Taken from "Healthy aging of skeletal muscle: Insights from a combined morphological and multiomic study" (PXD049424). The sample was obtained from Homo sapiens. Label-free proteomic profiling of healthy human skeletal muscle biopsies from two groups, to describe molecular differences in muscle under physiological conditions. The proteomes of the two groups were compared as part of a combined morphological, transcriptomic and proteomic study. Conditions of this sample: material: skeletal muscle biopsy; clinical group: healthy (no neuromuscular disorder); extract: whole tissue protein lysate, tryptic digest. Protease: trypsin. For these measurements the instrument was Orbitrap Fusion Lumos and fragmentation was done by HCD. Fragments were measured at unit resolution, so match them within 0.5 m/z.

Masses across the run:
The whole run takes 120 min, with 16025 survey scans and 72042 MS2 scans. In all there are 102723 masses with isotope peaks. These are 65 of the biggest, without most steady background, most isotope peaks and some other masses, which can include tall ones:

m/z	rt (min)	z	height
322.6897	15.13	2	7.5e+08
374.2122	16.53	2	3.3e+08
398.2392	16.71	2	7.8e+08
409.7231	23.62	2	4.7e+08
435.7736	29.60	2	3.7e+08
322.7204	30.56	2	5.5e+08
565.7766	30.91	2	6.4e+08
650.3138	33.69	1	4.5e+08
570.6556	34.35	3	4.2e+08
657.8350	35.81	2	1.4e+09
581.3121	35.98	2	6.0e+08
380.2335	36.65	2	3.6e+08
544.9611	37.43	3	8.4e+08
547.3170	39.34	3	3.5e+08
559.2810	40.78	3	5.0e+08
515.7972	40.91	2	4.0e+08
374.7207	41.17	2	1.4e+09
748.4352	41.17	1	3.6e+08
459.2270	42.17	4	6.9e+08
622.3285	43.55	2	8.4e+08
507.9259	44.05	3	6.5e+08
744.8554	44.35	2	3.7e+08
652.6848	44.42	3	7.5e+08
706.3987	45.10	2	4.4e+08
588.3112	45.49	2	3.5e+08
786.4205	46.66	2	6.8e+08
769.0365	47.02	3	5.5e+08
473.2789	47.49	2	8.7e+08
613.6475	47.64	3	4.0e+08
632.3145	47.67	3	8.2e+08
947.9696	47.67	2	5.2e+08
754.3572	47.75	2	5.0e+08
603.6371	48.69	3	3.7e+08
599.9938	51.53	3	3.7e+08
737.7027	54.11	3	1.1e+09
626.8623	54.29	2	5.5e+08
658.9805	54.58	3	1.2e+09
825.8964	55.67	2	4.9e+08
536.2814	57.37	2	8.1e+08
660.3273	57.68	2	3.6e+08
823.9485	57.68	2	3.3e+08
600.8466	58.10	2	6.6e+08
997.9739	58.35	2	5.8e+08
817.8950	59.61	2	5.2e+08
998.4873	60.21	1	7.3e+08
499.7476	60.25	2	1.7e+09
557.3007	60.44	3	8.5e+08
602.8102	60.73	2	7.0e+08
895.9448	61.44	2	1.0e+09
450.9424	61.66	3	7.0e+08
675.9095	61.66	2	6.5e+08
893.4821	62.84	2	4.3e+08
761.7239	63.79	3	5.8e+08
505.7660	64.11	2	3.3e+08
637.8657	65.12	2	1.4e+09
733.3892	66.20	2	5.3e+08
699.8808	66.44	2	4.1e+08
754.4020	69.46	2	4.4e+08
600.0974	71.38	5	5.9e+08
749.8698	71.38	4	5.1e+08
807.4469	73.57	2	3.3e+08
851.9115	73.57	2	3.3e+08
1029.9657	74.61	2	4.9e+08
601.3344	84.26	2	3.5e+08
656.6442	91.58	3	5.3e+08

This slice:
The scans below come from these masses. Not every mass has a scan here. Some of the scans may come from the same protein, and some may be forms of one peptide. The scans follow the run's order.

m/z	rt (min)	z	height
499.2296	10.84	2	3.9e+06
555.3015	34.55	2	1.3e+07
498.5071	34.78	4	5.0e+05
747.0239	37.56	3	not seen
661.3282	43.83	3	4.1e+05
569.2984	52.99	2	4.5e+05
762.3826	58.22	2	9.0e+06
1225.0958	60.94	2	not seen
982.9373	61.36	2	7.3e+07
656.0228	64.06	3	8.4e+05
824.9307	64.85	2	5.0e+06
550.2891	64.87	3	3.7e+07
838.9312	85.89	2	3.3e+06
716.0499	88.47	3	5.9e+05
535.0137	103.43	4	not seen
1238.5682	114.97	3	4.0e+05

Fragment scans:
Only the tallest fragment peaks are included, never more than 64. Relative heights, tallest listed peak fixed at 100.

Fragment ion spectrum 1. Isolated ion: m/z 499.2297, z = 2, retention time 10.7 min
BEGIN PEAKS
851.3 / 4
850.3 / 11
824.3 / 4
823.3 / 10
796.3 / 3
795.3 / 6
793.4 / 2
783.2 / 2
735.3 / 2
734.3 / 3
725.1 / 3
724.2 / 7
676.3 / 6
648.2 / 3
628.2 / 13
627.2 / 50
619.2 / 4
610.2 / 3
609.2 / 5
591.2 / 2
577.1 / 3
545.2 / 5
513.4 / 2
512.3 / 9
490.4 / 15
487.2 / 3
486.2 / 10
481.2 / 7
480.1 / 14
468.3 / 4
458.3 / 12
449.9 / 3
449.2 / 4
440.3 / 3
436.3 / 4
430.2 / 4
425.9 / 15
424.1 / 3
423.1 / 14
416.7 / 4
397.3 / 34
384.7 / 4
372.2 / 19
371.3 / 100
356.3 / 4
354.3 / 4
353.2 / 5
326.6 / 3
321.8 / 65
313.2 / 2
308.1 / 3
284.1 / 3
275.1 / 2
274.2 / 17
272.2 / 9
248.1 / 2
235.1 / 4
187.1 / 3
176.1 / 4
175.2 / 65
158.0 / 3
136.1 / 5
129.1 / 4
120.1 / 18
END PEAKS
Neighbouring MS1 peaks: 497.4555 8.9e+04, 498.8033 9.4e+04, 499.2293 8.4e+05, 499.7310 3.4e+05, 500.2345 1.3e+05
Candidate: FGC(+47.98)RDPVR, 0.85
Interpreted peaks: 158.0 [y1-NH3] | 175.2 [y1] | 187.1 [b2-H2O] | 274.2 [y2] | 321.8 [y5^2] | 353.2 [y3-H2O] | 371.3 [y3] | 372.2 [y3+i] | 397.3 [y6^2] | 425.9 [y7^2] | 468.3 [y4-H2O] | 486.2 [y4] | 487.2 [y4+i] | 490.4 [precursor-H2O^2] | 512.3 [b4] | 513.4 [b4+i] | 609.2 [b5-H2O] | 627.2 [b5] | 628.2 [b5+i] | 724.2 [b6] | 725.1 [b6+i] | 793.4 [y6] | 795.3 [a7] | 823.3 [b7] | 824.3 [b7+i] | 850.3 [y7] | 851.3 [y7+i]

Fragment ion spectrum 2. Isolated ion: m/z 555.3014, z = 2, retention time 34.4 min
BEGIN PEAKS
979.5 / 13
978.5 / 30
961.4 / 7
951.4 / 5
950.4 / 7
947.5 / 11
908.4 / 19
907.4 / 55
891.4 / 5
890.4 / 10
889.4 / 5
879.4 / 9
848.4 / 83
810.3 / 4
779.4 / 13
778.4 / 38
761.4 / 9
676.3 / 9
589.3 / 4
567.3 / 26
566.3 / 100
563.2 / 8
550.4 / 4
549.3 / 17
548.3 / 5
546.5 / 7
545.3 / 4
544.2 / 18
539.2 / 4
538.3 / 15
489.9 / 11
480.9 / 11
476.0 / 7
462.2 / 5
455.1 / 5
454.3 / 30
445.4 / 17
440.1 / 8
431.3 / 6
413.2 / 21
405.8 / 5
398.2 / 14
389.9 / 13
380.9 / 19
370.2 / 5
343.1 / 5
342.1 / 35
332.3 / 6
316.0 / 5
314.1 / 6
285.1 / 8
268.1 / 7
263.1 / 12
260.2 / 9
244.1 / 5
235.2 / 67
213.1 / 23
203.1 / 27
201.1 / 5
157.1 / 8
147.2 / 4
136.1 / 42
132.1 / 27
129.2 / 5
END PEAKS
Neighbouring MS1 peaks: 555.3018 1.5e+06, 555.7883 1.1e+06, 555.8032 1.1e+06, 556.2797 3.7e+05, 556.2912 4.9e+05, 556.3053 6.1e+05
Candidate: QRLPAPDEAI, 0.99
Interpreted peaks: 132.1 [y1] | 203.1 [y2] | 268.1 [b2-NH3] | 285.1 [b2] | 314.1 [y3-H2O] | 370.2 [a3] | 389.9 [b7^2] | 398.2 [b3] | 454.3 [b8^2] | 489.9 [b9^2] | 538.3 [a5] | 544.2 [y5] | 545.3 [y5+i] | 548.3 [b5-H2O] | 549.3 [b5-NH3] | 550.4 [b5-NH3+i] | 566.3 [b5] | 567.3 [b5+i] | 761.4 [b7-NH3] | 778.4 [b7] | 779.4 [b7+i] | 879.4 [a8] | 889.4 [b8-H2O] | 890.4 [b8-NH3] | 891.4 [b8-NH3+i] | 907.4 [b8] | 908.4 [b8+i] | 950.4 [a9] | 961.4 [b9-NH3] | 978.5 [b9] | 979.5 [b9+i]

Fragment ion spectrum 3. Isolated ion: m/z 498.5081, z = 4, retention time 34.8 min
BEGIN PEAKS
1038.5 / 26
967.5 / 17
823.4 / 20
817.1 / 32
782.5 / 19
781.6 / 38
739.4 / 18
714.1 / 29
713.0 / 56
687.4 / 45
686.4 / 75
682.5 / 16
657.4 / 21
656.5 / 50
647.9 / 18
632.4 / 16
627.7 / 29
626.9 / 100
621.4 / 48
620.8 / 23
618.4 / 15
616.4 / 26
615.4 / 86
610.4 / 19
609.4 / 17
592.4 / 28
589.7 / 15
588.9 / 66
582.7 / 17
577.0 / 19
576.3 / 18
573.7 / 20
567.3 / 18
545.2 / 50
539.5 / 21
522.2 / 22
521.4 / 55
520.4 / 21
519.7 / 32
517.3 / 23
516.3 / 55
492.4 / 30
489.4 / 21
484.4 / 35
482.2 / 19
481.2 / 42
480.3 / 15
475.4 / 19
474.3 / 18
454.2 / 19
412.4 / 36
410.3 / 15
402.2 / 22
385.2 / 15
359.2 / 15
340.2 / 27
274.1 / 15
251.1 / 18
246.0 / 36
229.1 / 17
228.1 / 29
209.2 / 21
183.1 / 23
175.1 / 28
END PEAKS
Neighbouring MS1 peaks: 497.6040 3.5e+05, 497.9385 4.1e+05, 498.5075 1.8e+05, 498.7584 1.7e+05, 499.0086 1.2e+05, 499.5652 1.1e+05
Candidate: INMAHLC(+57.02)IAGSHAVNGVAR, 0.99
Interpreted peaks: 175.1 [y1] | 228.1 [b2] | 246.0 [y2] | 359.2 [b3] | 385.2 [y4-NH3] | 402.2 [y4 or a4] | 412.4 [y8^2] | 484.4 [y10^2] | 516.3 [y5] | 517.3 [y5+i] | 519.7 [y11^2] | 521.4 [y15^3] | 545.2 [y16^3] | 567.3 [b5 or y12-H2O^2] | 588.9 [y17^3] | 615.4 [y6] | 616.4 [y6+i] | 626.9 [y18^3] | 656.5 [y13^2] | 686.4 [y7] | 713.0 [y14^2] | 781.6 [y15^2] | 817.1 [y16^2] | 823.4 [y8 or b7-NH3] | 967.5 [y10] | 1038.5 [y11]

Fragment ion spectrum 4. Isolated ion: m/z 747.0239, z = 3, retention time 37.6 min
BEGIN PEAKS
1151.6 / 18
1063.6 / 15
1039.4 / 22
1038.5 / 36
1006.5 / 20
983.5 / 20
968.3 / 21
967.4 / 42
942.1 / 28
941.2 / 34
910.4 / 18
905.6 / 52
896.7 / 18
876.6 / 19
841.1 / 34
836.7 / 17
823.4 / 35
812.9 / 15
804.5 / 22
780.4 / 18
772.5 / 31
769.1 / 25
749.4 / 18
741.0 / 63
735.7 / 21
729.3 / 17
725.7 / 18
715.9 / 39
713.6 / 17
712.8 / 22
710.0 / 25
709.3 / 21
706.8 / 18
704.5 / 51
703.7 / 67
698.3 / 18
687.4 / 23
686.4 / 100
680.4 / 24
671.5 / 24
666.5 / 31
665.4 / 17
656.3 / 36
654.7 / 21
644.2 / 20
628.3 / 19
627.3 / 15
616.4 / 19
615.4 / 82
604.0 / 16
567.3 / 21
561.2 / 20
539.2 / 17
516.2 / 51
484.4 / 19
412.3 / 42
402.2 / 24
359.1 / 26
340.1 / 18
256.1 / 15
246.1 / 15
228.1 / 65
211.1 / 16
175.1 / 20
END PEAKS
Against scan 3, this peptide measures about 248.05 Da heavier. The peaks in common include scan 3's y2, y5, y6, y7, y8^2, y10, y10^2 and y11. Moved by the same mass, divided by the ion's charge: that scan's y13^2 to 780.4, y14^2 to 836.7, y15^2 to 905.6, y16^2 to 941.2, y17^3 to 671.5.
Candidate: INMAHLC(+305.07)IAGSHAVNGVAR, 0.90
Interpreted peaks: 175.1 [y1] | 211.1 [b2-NH3] | 228.1 [b2] | 246.1 [y2] | 359.1 [b3] | 402.2 [y4] | 412.3 [y8^2] | 484.4 [y10^2] | 516.2 [y5] | 539.2 [a5] | 567.3 [b5 or y12-H2O^2] | 615.4 [y6] | 616.4 [y6+i] | 656.3 [b10-H2O^2] | 671.5 [y17^3] | 680.4 [b6] | 686.4 [y7] | 687.4 [y7+i] | 709.3 [b11^2 or y18^3] | 741.0 [precursor-H2O^3] | 780.4 [y13^2] | 812.9 [b13^2] | 823.4 [y8] | 836.7 [y14^2] | 905.6 [y15^2] | 910.4 [y9] | 941.2 [y16^2] | 967.4 [y10] | 968.3 [y10+i] | 1006.5 [y17^2] | 1038.5 [y11] | 1039.4 [y11+i] | 1063.6 [y18^2] | 1151.6 [y12]

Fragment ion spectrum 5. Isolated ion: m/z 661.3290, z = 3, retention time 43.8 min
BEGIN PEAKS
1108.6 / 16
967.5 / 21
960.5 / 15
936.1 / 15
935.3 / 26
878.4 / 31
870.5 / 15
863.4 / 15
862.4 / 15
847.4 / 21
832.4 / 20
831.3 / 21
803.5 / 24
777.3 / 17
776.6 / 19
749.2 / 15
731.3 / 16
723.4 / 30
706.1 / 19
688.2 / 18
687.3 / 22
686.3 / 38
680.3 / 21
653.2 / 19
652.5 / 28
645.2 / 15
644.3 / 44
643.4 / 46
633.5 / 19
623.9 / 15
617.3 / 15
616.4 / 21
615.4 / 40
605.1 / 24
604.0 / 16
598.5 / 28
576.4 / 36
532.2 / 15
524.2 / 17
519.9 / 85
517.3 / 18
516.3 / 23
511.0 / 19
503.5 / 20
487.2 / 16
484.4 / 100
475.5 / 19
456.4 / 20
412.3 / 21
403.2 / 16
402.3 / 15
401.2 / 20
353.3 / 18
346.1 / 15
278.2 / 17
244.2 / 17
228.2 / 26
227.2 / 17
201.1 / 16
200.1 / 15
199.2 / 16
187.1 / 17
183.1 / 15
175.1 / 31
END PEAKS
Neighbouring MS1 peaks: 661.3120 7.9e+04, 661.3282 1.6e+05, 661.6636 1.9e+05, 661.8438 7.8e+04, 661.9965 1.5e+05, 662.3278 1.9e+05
Compared with scan 3, this peptide measures about 9.04 Da lighter. The peaks in common include that scan's y1, y5, y6, y7, y10, y10^2 and y11^2.
Candidate: INMAHLC(+47.98)IAGSHAVNGVAR, 0.90
Interpreted peaks: 175.1 [y1] | 402.3 [y4] | 412.3 [y8^2 or b4-H2O] | 484.4 [y10^2] | 516.3 [y5] | 519.9 [y11^2] | 576.4 [y12^2] | 615.4 [y6] | 616.4 [y6+i] | 680.3 [b6] | 686.3 [y7] | 687.3 [y7+i] | 831.3 [b7] | 967.5 [y10]

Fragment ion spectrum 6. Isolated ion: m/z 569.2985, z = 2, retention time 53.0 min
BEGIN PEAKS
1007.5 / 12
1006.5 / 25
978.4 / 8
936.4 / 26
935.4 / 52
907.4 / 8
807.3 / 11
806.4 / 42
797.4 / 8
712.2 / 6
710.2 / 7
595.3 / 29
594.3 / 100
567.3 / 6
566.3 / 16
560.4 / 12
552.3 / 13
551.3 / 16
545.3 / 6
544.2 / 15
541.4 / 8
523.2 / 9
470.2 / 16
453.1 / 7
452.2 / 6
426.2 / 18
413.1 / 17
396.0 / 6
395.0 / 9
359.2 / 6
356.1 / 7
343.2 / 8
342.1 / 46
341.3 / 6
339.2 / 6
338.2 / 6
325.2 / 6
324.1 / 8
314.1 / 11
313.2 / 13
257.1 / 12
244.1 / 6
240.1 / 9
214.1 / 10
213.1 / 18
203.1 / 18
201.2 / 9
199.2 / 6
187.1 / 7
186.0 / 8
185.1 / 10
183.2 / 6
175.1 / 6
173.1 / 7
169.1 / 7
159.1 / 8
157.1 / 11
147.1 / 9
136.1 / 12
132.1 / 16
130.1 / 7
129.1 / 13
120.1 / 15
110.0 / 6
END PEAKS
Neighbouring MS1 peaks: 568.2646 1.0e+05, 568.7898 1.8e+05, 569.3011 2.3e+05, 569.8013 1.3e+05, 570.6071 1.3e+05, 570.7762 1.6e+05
Relative to scan 2, the neutral mass is about 27.99 Da heavier. Recurring here: scan 2's y1, y2 and y5. Shifted by that mass: scan 2's b2 to 313.2, b3 to 426.2, b5 to 594.3, b7 to 806.4, b8 to 935.4.
Candidate: (+27.99)-QRLPAPDEAI, 0.90
Interpreted peaks: 129.1 [a1] | 132.1 [y1] | 157.1 [b1] | 185.1 [y2-H2O] | 203.1 [y2] | 313.2 [b2] | 426.2 [b3] | 523.2 [b4] | 544.2 [y5] | 545.3 [y5+i] | 560.4 [precursor-H2O^2] | 566.3 [a5] | 594.3 [b5] | 595.3 [b5+i] | 806.4 [b7] | 807.3 [b7+i] | 935.4 [b8] | 936.4 [b8+i] | 978.4 [a9] | 1006.5 [b9] | 1007.5 [b9+i]

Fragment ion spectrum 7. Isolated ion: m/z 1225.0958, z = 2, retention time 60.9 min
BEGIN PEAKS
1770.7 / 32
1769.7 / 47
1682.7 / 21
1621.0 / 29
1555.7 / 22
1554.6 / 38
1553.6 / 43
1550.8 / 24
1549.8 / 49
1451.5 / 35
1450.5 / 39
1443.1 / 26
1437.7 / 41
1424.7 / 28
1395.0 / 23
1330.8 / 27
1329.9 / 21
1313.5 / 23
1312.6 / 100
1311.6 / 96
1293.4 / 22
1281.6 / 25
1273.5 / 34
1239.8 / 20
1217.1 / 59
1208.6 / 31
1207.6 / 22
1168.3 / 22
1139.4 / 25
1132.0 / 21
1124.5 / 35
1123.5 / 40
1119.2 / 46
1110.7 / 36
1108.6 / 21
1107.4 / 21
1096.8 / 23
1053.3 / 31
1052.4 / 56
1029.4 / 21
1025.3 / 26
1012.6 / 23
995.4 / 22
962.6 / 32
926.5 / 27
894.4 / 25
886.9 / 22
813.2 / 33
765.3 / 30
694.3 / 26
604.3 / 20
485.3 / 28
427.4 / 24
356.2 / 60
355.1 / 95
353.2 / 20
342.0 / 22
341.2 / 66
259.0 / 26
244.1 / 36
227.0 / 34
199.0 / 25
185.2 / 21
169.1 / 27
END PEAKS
Candidate: VIPAADLSEQ(+0.98)ISTAGTEASGTGNMK, 0.98
Interpreted peaks: 185.2 [a2] | 353.2 [a4] | 694.3 [y7] | 765.3 [y8] | 894.4 [y9] | 995.4 [y10] | 1025.3 [b10] | 1052.4 [y11] | 1053.3 [y11+i] | 1119.2 [y23^2] | 1123.5 [y12] | 1124.5 [y12+i] | 1207.6 [b12-H2O] | 1293.4 [y14-H2O] | 1311.6 [y14] | 1424.7 [y15] | 1553.6 [y16] | 1554.6 [y16+i] | 1682.7 [y17] | 1769.7 [y18] | 1770.7 [y18+i]

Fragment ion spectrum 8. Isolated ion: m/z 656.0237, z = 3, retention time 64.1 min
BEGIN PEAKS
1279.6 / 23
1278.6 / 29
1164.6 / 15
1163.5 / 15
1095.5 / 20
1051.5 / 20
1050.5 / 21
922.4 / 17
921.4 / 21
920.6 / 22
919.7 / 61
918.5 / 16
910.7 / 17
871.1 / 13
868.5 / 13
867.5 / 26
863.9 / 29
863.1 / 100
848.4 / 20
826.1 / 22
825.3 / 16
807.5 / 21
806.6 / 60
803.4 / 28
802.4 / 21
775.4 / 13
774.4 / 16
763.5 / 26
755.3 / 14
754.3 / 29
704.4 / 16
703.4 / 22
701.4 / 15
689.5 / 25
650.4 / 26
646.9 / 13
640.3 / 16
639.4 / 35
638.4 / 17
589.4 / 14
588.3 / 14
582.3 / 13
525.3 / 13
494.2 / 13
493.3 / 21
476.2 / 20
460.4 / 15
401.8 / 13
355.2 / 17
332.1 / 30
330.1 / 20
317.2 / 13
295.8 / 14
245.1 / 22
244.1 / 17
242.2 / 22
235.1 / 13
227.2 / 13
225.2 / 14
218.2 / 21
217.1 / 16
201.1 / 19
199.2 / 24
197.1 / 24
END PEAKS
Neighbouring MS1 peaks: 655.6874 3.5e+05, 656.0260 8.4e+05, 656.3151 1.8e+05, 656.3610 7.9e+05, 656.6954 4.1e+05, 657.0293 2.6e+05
Candidate: KLLSFVDDEAFIRDVAK, 0.99
Interpreted peaks: 201.1 [y2-NH3] | 218.2 [y2] | 225.2 [b2-NH3] | 242.2 [b2] | 317.2 [y3] | 355.2 [b3] | 582.3 [y10^2] | 588.3 [y5] | 639.4 [y11^2] | 650.4 [precursor-H2O^3] | 689.5 [y12^2] | 701.4 [y6] | 803.4 [b7] | 806.6 [y14^2] | 825.3 [b14^2] | 848.4 [y7] | 863.1 [y15^2] | 910.7 [b16^2 or y16-H2O^2] | 918.5 [b8] | 919.7 [y16^2 or y8] | 1163.5 [y10] | 1278.6 [y11] | 1279.6 [y11+i]

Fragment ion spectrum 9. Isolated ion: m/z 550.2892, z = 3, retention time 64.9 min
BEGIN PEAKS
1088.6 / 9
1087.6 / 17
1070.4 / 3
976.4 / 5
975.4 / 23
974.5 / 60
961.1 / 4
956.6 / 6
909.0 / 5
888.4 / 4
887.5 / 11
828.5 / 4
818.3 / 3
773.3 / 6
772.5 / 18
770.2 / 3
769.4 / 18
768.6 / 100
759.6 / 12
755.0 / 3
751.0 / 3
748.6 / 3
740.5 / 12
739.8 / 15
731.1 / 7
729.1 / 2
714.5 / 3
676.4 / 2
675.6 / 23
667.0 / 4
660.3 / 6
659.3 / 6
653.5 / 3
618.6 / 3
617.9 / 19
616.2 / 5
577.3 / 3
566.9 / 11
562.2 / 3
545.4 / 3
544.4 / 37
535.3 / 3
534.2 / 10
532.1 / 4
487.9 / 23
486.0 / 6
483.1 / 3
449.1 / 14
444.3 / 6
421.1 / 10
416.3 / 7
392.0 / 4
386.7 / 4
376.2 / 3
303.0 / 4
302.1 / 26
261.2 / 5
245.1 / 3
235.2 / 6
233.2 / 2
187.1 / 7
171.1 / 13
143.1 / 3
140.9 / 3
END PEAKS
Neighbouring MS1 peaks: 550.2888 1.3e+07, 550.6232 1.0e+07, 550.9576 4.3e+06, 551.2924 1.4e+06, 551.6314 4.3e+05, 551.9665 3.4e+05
Candidate: IGEDFISDLDQLRK, 0.99
Interpreted peaks: 143.1 [a2] | 171.1 [b2] | 386.7 [y6^2] | 416.3 [y3] | 444.3 [y7^2] | 487.9 [y8^2] | 534.2 [a5] | 562.2 [b5] | 617.9 [y10^2] | 659.3 [y5] | 675.6 [y11^2] | 739.8 [y12^2] | 759.6 [y13-H2O^2] | 768.6 [y13^2] | 772.5 [y6] | 773.3 [y6+i] | 887.5 [y7] | 888.4 [y7+i] | 974.5 [y8] | 975.4 [y8+i] | 1087.6 [y9] | 1088.6 [y9+i]

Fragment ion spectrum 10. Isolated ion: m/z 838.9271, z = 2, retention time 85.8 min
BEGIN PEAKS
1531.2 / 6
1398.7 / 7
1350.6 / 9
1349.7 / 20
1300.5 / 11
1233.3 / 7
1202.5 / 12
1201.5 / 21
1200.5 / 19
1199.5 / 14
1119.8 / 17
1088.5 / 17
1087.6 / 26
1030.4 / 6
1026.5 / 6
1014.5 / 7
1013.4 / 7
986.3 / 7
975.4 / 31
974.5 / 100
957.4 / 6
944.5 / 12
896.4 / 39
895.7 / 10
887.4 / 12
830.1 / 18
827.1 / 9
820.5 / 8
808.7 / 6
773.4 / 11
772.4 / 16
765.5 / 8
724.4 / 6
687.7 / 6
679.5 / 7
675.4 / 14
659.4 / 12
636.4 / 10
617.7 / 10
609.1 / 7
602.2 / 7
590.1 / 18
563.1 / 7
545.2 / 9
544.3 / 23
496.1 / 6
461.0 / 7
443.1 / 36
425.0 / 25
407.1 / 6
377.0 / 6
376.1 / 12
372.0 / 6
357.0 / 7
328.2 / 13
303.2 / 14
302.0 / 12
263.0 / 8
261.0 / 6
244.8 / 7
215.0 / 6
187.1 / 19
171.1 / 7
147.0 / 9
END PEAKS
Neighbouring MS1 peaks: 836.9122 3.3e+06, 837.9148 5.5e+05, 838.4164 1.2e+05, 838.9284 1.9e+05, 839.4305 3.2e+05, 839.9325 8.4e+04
Against scan 9, this peptide measures about 27.99 Da heavier. Shared peaks include that scan's y5, y6, y8, y9 and y10^2. Moved by the same mass: that scan's b5 to 590.1.
Candidate: (+27.99)-IGEDFISDLDQLRK, 0.85
Interpreted peaks: 147.0 [y1] | 171.1 [a2] | 303.2 [y2] | 328.2 [b3] | 425.0 [b4-H2O] | 443.1 [b4] | 544.3 [y4] | 545.2 [y4+i] | 590.1 [b5] | 617.7 [y10^2] | 659.4 [y5] | 675.4 [y11^2 or a6] | 772.4 [y6] | 773.4 [y6+i] | 830.1 [precursor-H2O^2] | 887.4 [y7 or b8-H2O] | 957.4 [y8-NH3] | 974.5 [y8] | 975.4 [y8+i] | 1087.6 [y9] | 1088.5 [y9+i] | 1349.7 [y11] | 1350.6 [y11+i]

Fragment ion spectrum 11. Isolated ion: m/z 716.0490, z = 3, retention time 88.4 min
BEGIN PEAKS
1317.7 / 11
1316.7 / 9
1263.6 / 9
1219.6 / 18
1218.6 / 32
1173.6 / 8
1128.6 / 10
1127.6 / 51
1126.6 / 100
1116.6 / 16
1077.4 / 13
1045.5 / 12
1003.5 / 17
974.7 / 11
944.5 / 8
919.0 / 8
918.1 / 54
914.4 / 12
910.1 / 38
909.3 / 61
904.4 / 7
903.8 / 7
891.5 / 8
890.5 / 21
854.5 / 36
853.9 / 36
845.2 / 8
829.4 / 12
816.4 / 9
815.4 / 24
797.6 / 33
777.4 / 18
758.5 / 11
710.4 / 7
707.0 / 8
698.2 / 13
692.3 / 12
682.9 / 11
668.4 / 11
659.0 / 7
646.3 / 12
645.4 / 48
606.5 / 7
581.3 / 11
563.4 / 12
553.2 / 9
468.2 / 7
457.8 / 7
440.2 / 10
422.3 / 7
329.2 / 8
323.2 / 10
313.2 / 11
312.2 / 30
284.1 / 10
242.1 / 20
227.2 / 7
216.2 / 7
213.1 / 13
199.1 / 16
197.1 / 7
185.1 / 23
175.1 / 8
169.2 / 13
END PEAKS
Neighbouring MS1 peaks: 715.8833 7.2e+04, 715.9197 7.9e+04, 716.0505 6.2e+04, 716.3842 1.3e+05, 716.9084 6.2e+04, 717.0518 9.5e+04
Candidate: (+27.99)-VAIQLNDTHPSLAIPELMR, 0.75
Interpreted peaks: 175.1 [y1] | 199.1 [b2] | 284.1 [a3] | 312.2 [b3] | 323.2 [y5^2] | 440.2 [b4] | 553.2 [b5] | 645.4 [y5] | 646.3 [y5+i] | 682.9 [y12^2] | 710.4 [precursor-H2O^3] | 758.5 [y6] | 797.6 [y14^2] | 829.4 [y7] | 853.9 [y15^2] | 918.1 [y16^2] | 974.7 [y17^2] | 1126.6 [y10] | 1127.6 [y10+i] | 1263.6 [y11] | 1317.7 [b12]

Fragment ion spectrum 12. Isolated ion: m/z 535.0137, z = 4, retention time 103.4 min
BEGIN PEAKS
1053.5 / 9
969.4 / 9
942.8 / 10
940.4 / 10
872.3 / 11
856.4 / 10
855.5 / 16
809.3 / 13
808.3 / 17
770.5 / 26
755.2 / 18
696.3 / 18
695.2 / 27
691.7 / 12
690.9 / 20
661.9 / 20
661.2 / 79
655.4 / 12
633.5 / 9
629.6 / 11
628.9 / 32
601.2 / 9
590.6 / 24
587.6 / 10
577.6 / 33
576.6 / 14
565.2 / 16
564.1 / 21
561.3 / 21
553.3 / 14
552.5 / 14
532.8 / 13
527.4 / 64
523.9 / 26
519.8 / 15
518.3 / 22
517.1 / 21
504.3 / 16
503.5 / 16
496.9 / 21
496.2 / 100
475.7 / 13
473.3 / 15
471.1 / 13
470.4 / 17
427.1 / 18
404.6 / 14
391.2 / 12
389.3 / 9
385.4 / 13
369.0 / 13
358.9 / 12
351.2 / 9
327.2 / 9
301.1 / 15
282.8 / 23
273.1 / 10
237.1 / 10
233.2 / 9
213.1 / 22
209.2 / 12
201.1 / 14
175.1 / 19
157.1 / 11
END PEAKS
Candidate: (+27.99)-QPDLFKDIVNMLMHHDR, 0.85
Interpreted peaks: 157.1 [b1 or y1-H2O] | 175.1 [y1] | 369.0 [b3] | 404.6 [y6^2] | 427.1 [y3] | 527.4 [y8^2] | 564.1 [y4] | 576.6 [y9^2] | 601.2 [a5] | 628.9 [y15^3] | 633.5 [y10^2] | 661.2 [y16^3] | 690.9 [y11^2] | 695.2 [y5] | 808.3 [y6] | 872.3 [b7] | 1053.5 [y8]

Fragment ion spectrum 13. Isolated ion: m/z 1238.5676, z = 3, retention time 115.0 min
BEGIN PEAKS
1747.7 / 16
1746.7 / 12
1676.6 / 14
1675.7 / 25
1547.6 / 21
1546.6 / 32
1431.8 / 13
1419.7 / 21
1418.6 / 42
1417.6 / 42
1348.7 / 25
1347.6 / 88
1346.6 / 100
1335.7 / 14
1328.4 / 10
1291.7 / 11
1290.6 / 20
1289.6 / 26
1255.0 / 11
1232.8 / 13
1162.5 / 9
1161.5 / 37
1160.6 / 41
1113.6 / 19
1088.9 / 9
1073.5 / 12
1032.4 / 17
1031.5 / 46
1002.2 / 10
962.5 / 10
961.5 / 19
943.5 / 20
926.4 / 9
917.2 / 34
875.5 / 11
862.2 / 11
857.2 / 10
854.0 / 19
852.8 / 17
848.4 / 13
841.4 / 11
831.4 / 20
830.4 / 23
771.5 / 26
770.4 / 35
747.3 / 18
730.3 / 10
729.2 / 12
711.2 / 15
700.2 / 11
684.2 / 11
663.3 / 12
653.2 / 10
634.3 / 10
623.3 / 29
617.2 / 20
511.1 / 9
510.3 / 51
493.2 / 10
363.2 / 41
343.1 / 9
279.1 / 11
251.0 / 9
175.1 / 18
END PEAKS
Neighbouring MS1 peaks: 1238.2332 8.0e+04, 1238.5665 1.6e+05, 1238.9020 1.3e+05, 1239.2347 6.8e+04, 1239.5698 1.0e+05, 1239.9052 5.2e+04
Candidate: FMLNGALTIGTMDGANVEMAEEAGEENFFIFGMR via the M+1 peak, 0.85
Interpreted peaks: 175.1 [y1] | 279.1 [b2] | 363.2 [y3] | 493.2 [y4-NH3] | 510.3 [y4] | 511.1 [y4+i] | 617.2 [b6-NH3] | 623.3 [y5] | 634.3 [b6] | 747.3 [b7] | 770.4 [y6] | 830.4 [b8-H2O] | 848.4 [b8] | 854.0 [b17^2] | 943.5 [b9-H2O] | 961.5 [b9] | 962.5 [b9+i] | 1031.5 [y8] | 1032.4 [y8+i] | 1160.6 [y9] | 1161.5 [y9+i] | 1289.6 [y10] | 1290.6 [y10+i] | 1346.6 [y11] | 1347.6 [y11+i] | 1417.6 [y12] | 1418.6 [y12+i] | 1546.6 [y13] | 1547.6 [y13+i] | 1675.7 [y14 or b31^2] | 1746.7 [y15]

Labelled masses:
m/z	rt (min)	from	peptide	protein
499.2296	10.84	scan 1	FGC(+47.98)RDPVR	PYGM (or a close relative)
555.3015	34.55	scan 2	QRLPAPDEAI	PYGM
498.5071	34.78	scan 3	INMAHLC(+57.02)IAGSHAVNGVAR	PYGM
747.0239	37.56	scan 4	INMAHLC(+305.07)IAGSHAVNGVAR	PYGM
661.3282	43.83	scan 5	INMAHLC(+47.98)IAGSHAVNGVAR	PYGM
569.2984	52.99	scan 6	(+27.99)-QRLPAPDEAI	PYGM
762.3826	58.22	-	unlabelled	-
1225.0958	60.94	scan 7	VIPAADLSEQ(+0.98)ISTAGTEASGTGNMK	PYGM
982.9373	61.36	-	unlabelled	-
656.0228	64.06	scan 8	KLLSFVDDEAFIRDVAK	PYGM
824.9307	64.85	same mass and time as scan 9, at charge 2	IGEDFISDLDQLRK	PYGM
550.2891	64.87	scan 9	IGEDFISDLDQLRK	PYGM
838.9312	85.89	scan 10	(+27.99)-IGEDFISDLDQLRK	PYGM
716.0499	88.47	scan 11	(+27.99)-VAIQLNDTHPSLAIPELMR (uncertain)	PYGM, if the peptide is right
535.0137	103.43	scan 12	(+27.99)-QPDLFKDIVNMLMHHDR	PYGM
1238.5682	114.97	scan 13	FMLNGALTIGTMDGANVEMAEEAGEENFFIFGMR via the M+1 peak	PYGM

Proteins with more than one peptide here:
- Scans 1, 2, 3, 4, 5, 6, 7, 8, 9, 10, 12 and 13: 8 peptides of Glycogen phosphorylase, muscle form (PYGM, P11217). These scans cover residues 317-324, 440-458, 508-537, 657-715, 755-771 and 833-842 of its 842 residues. 1 of the peptides could also come from a close relative. Scan 11 may belong here too.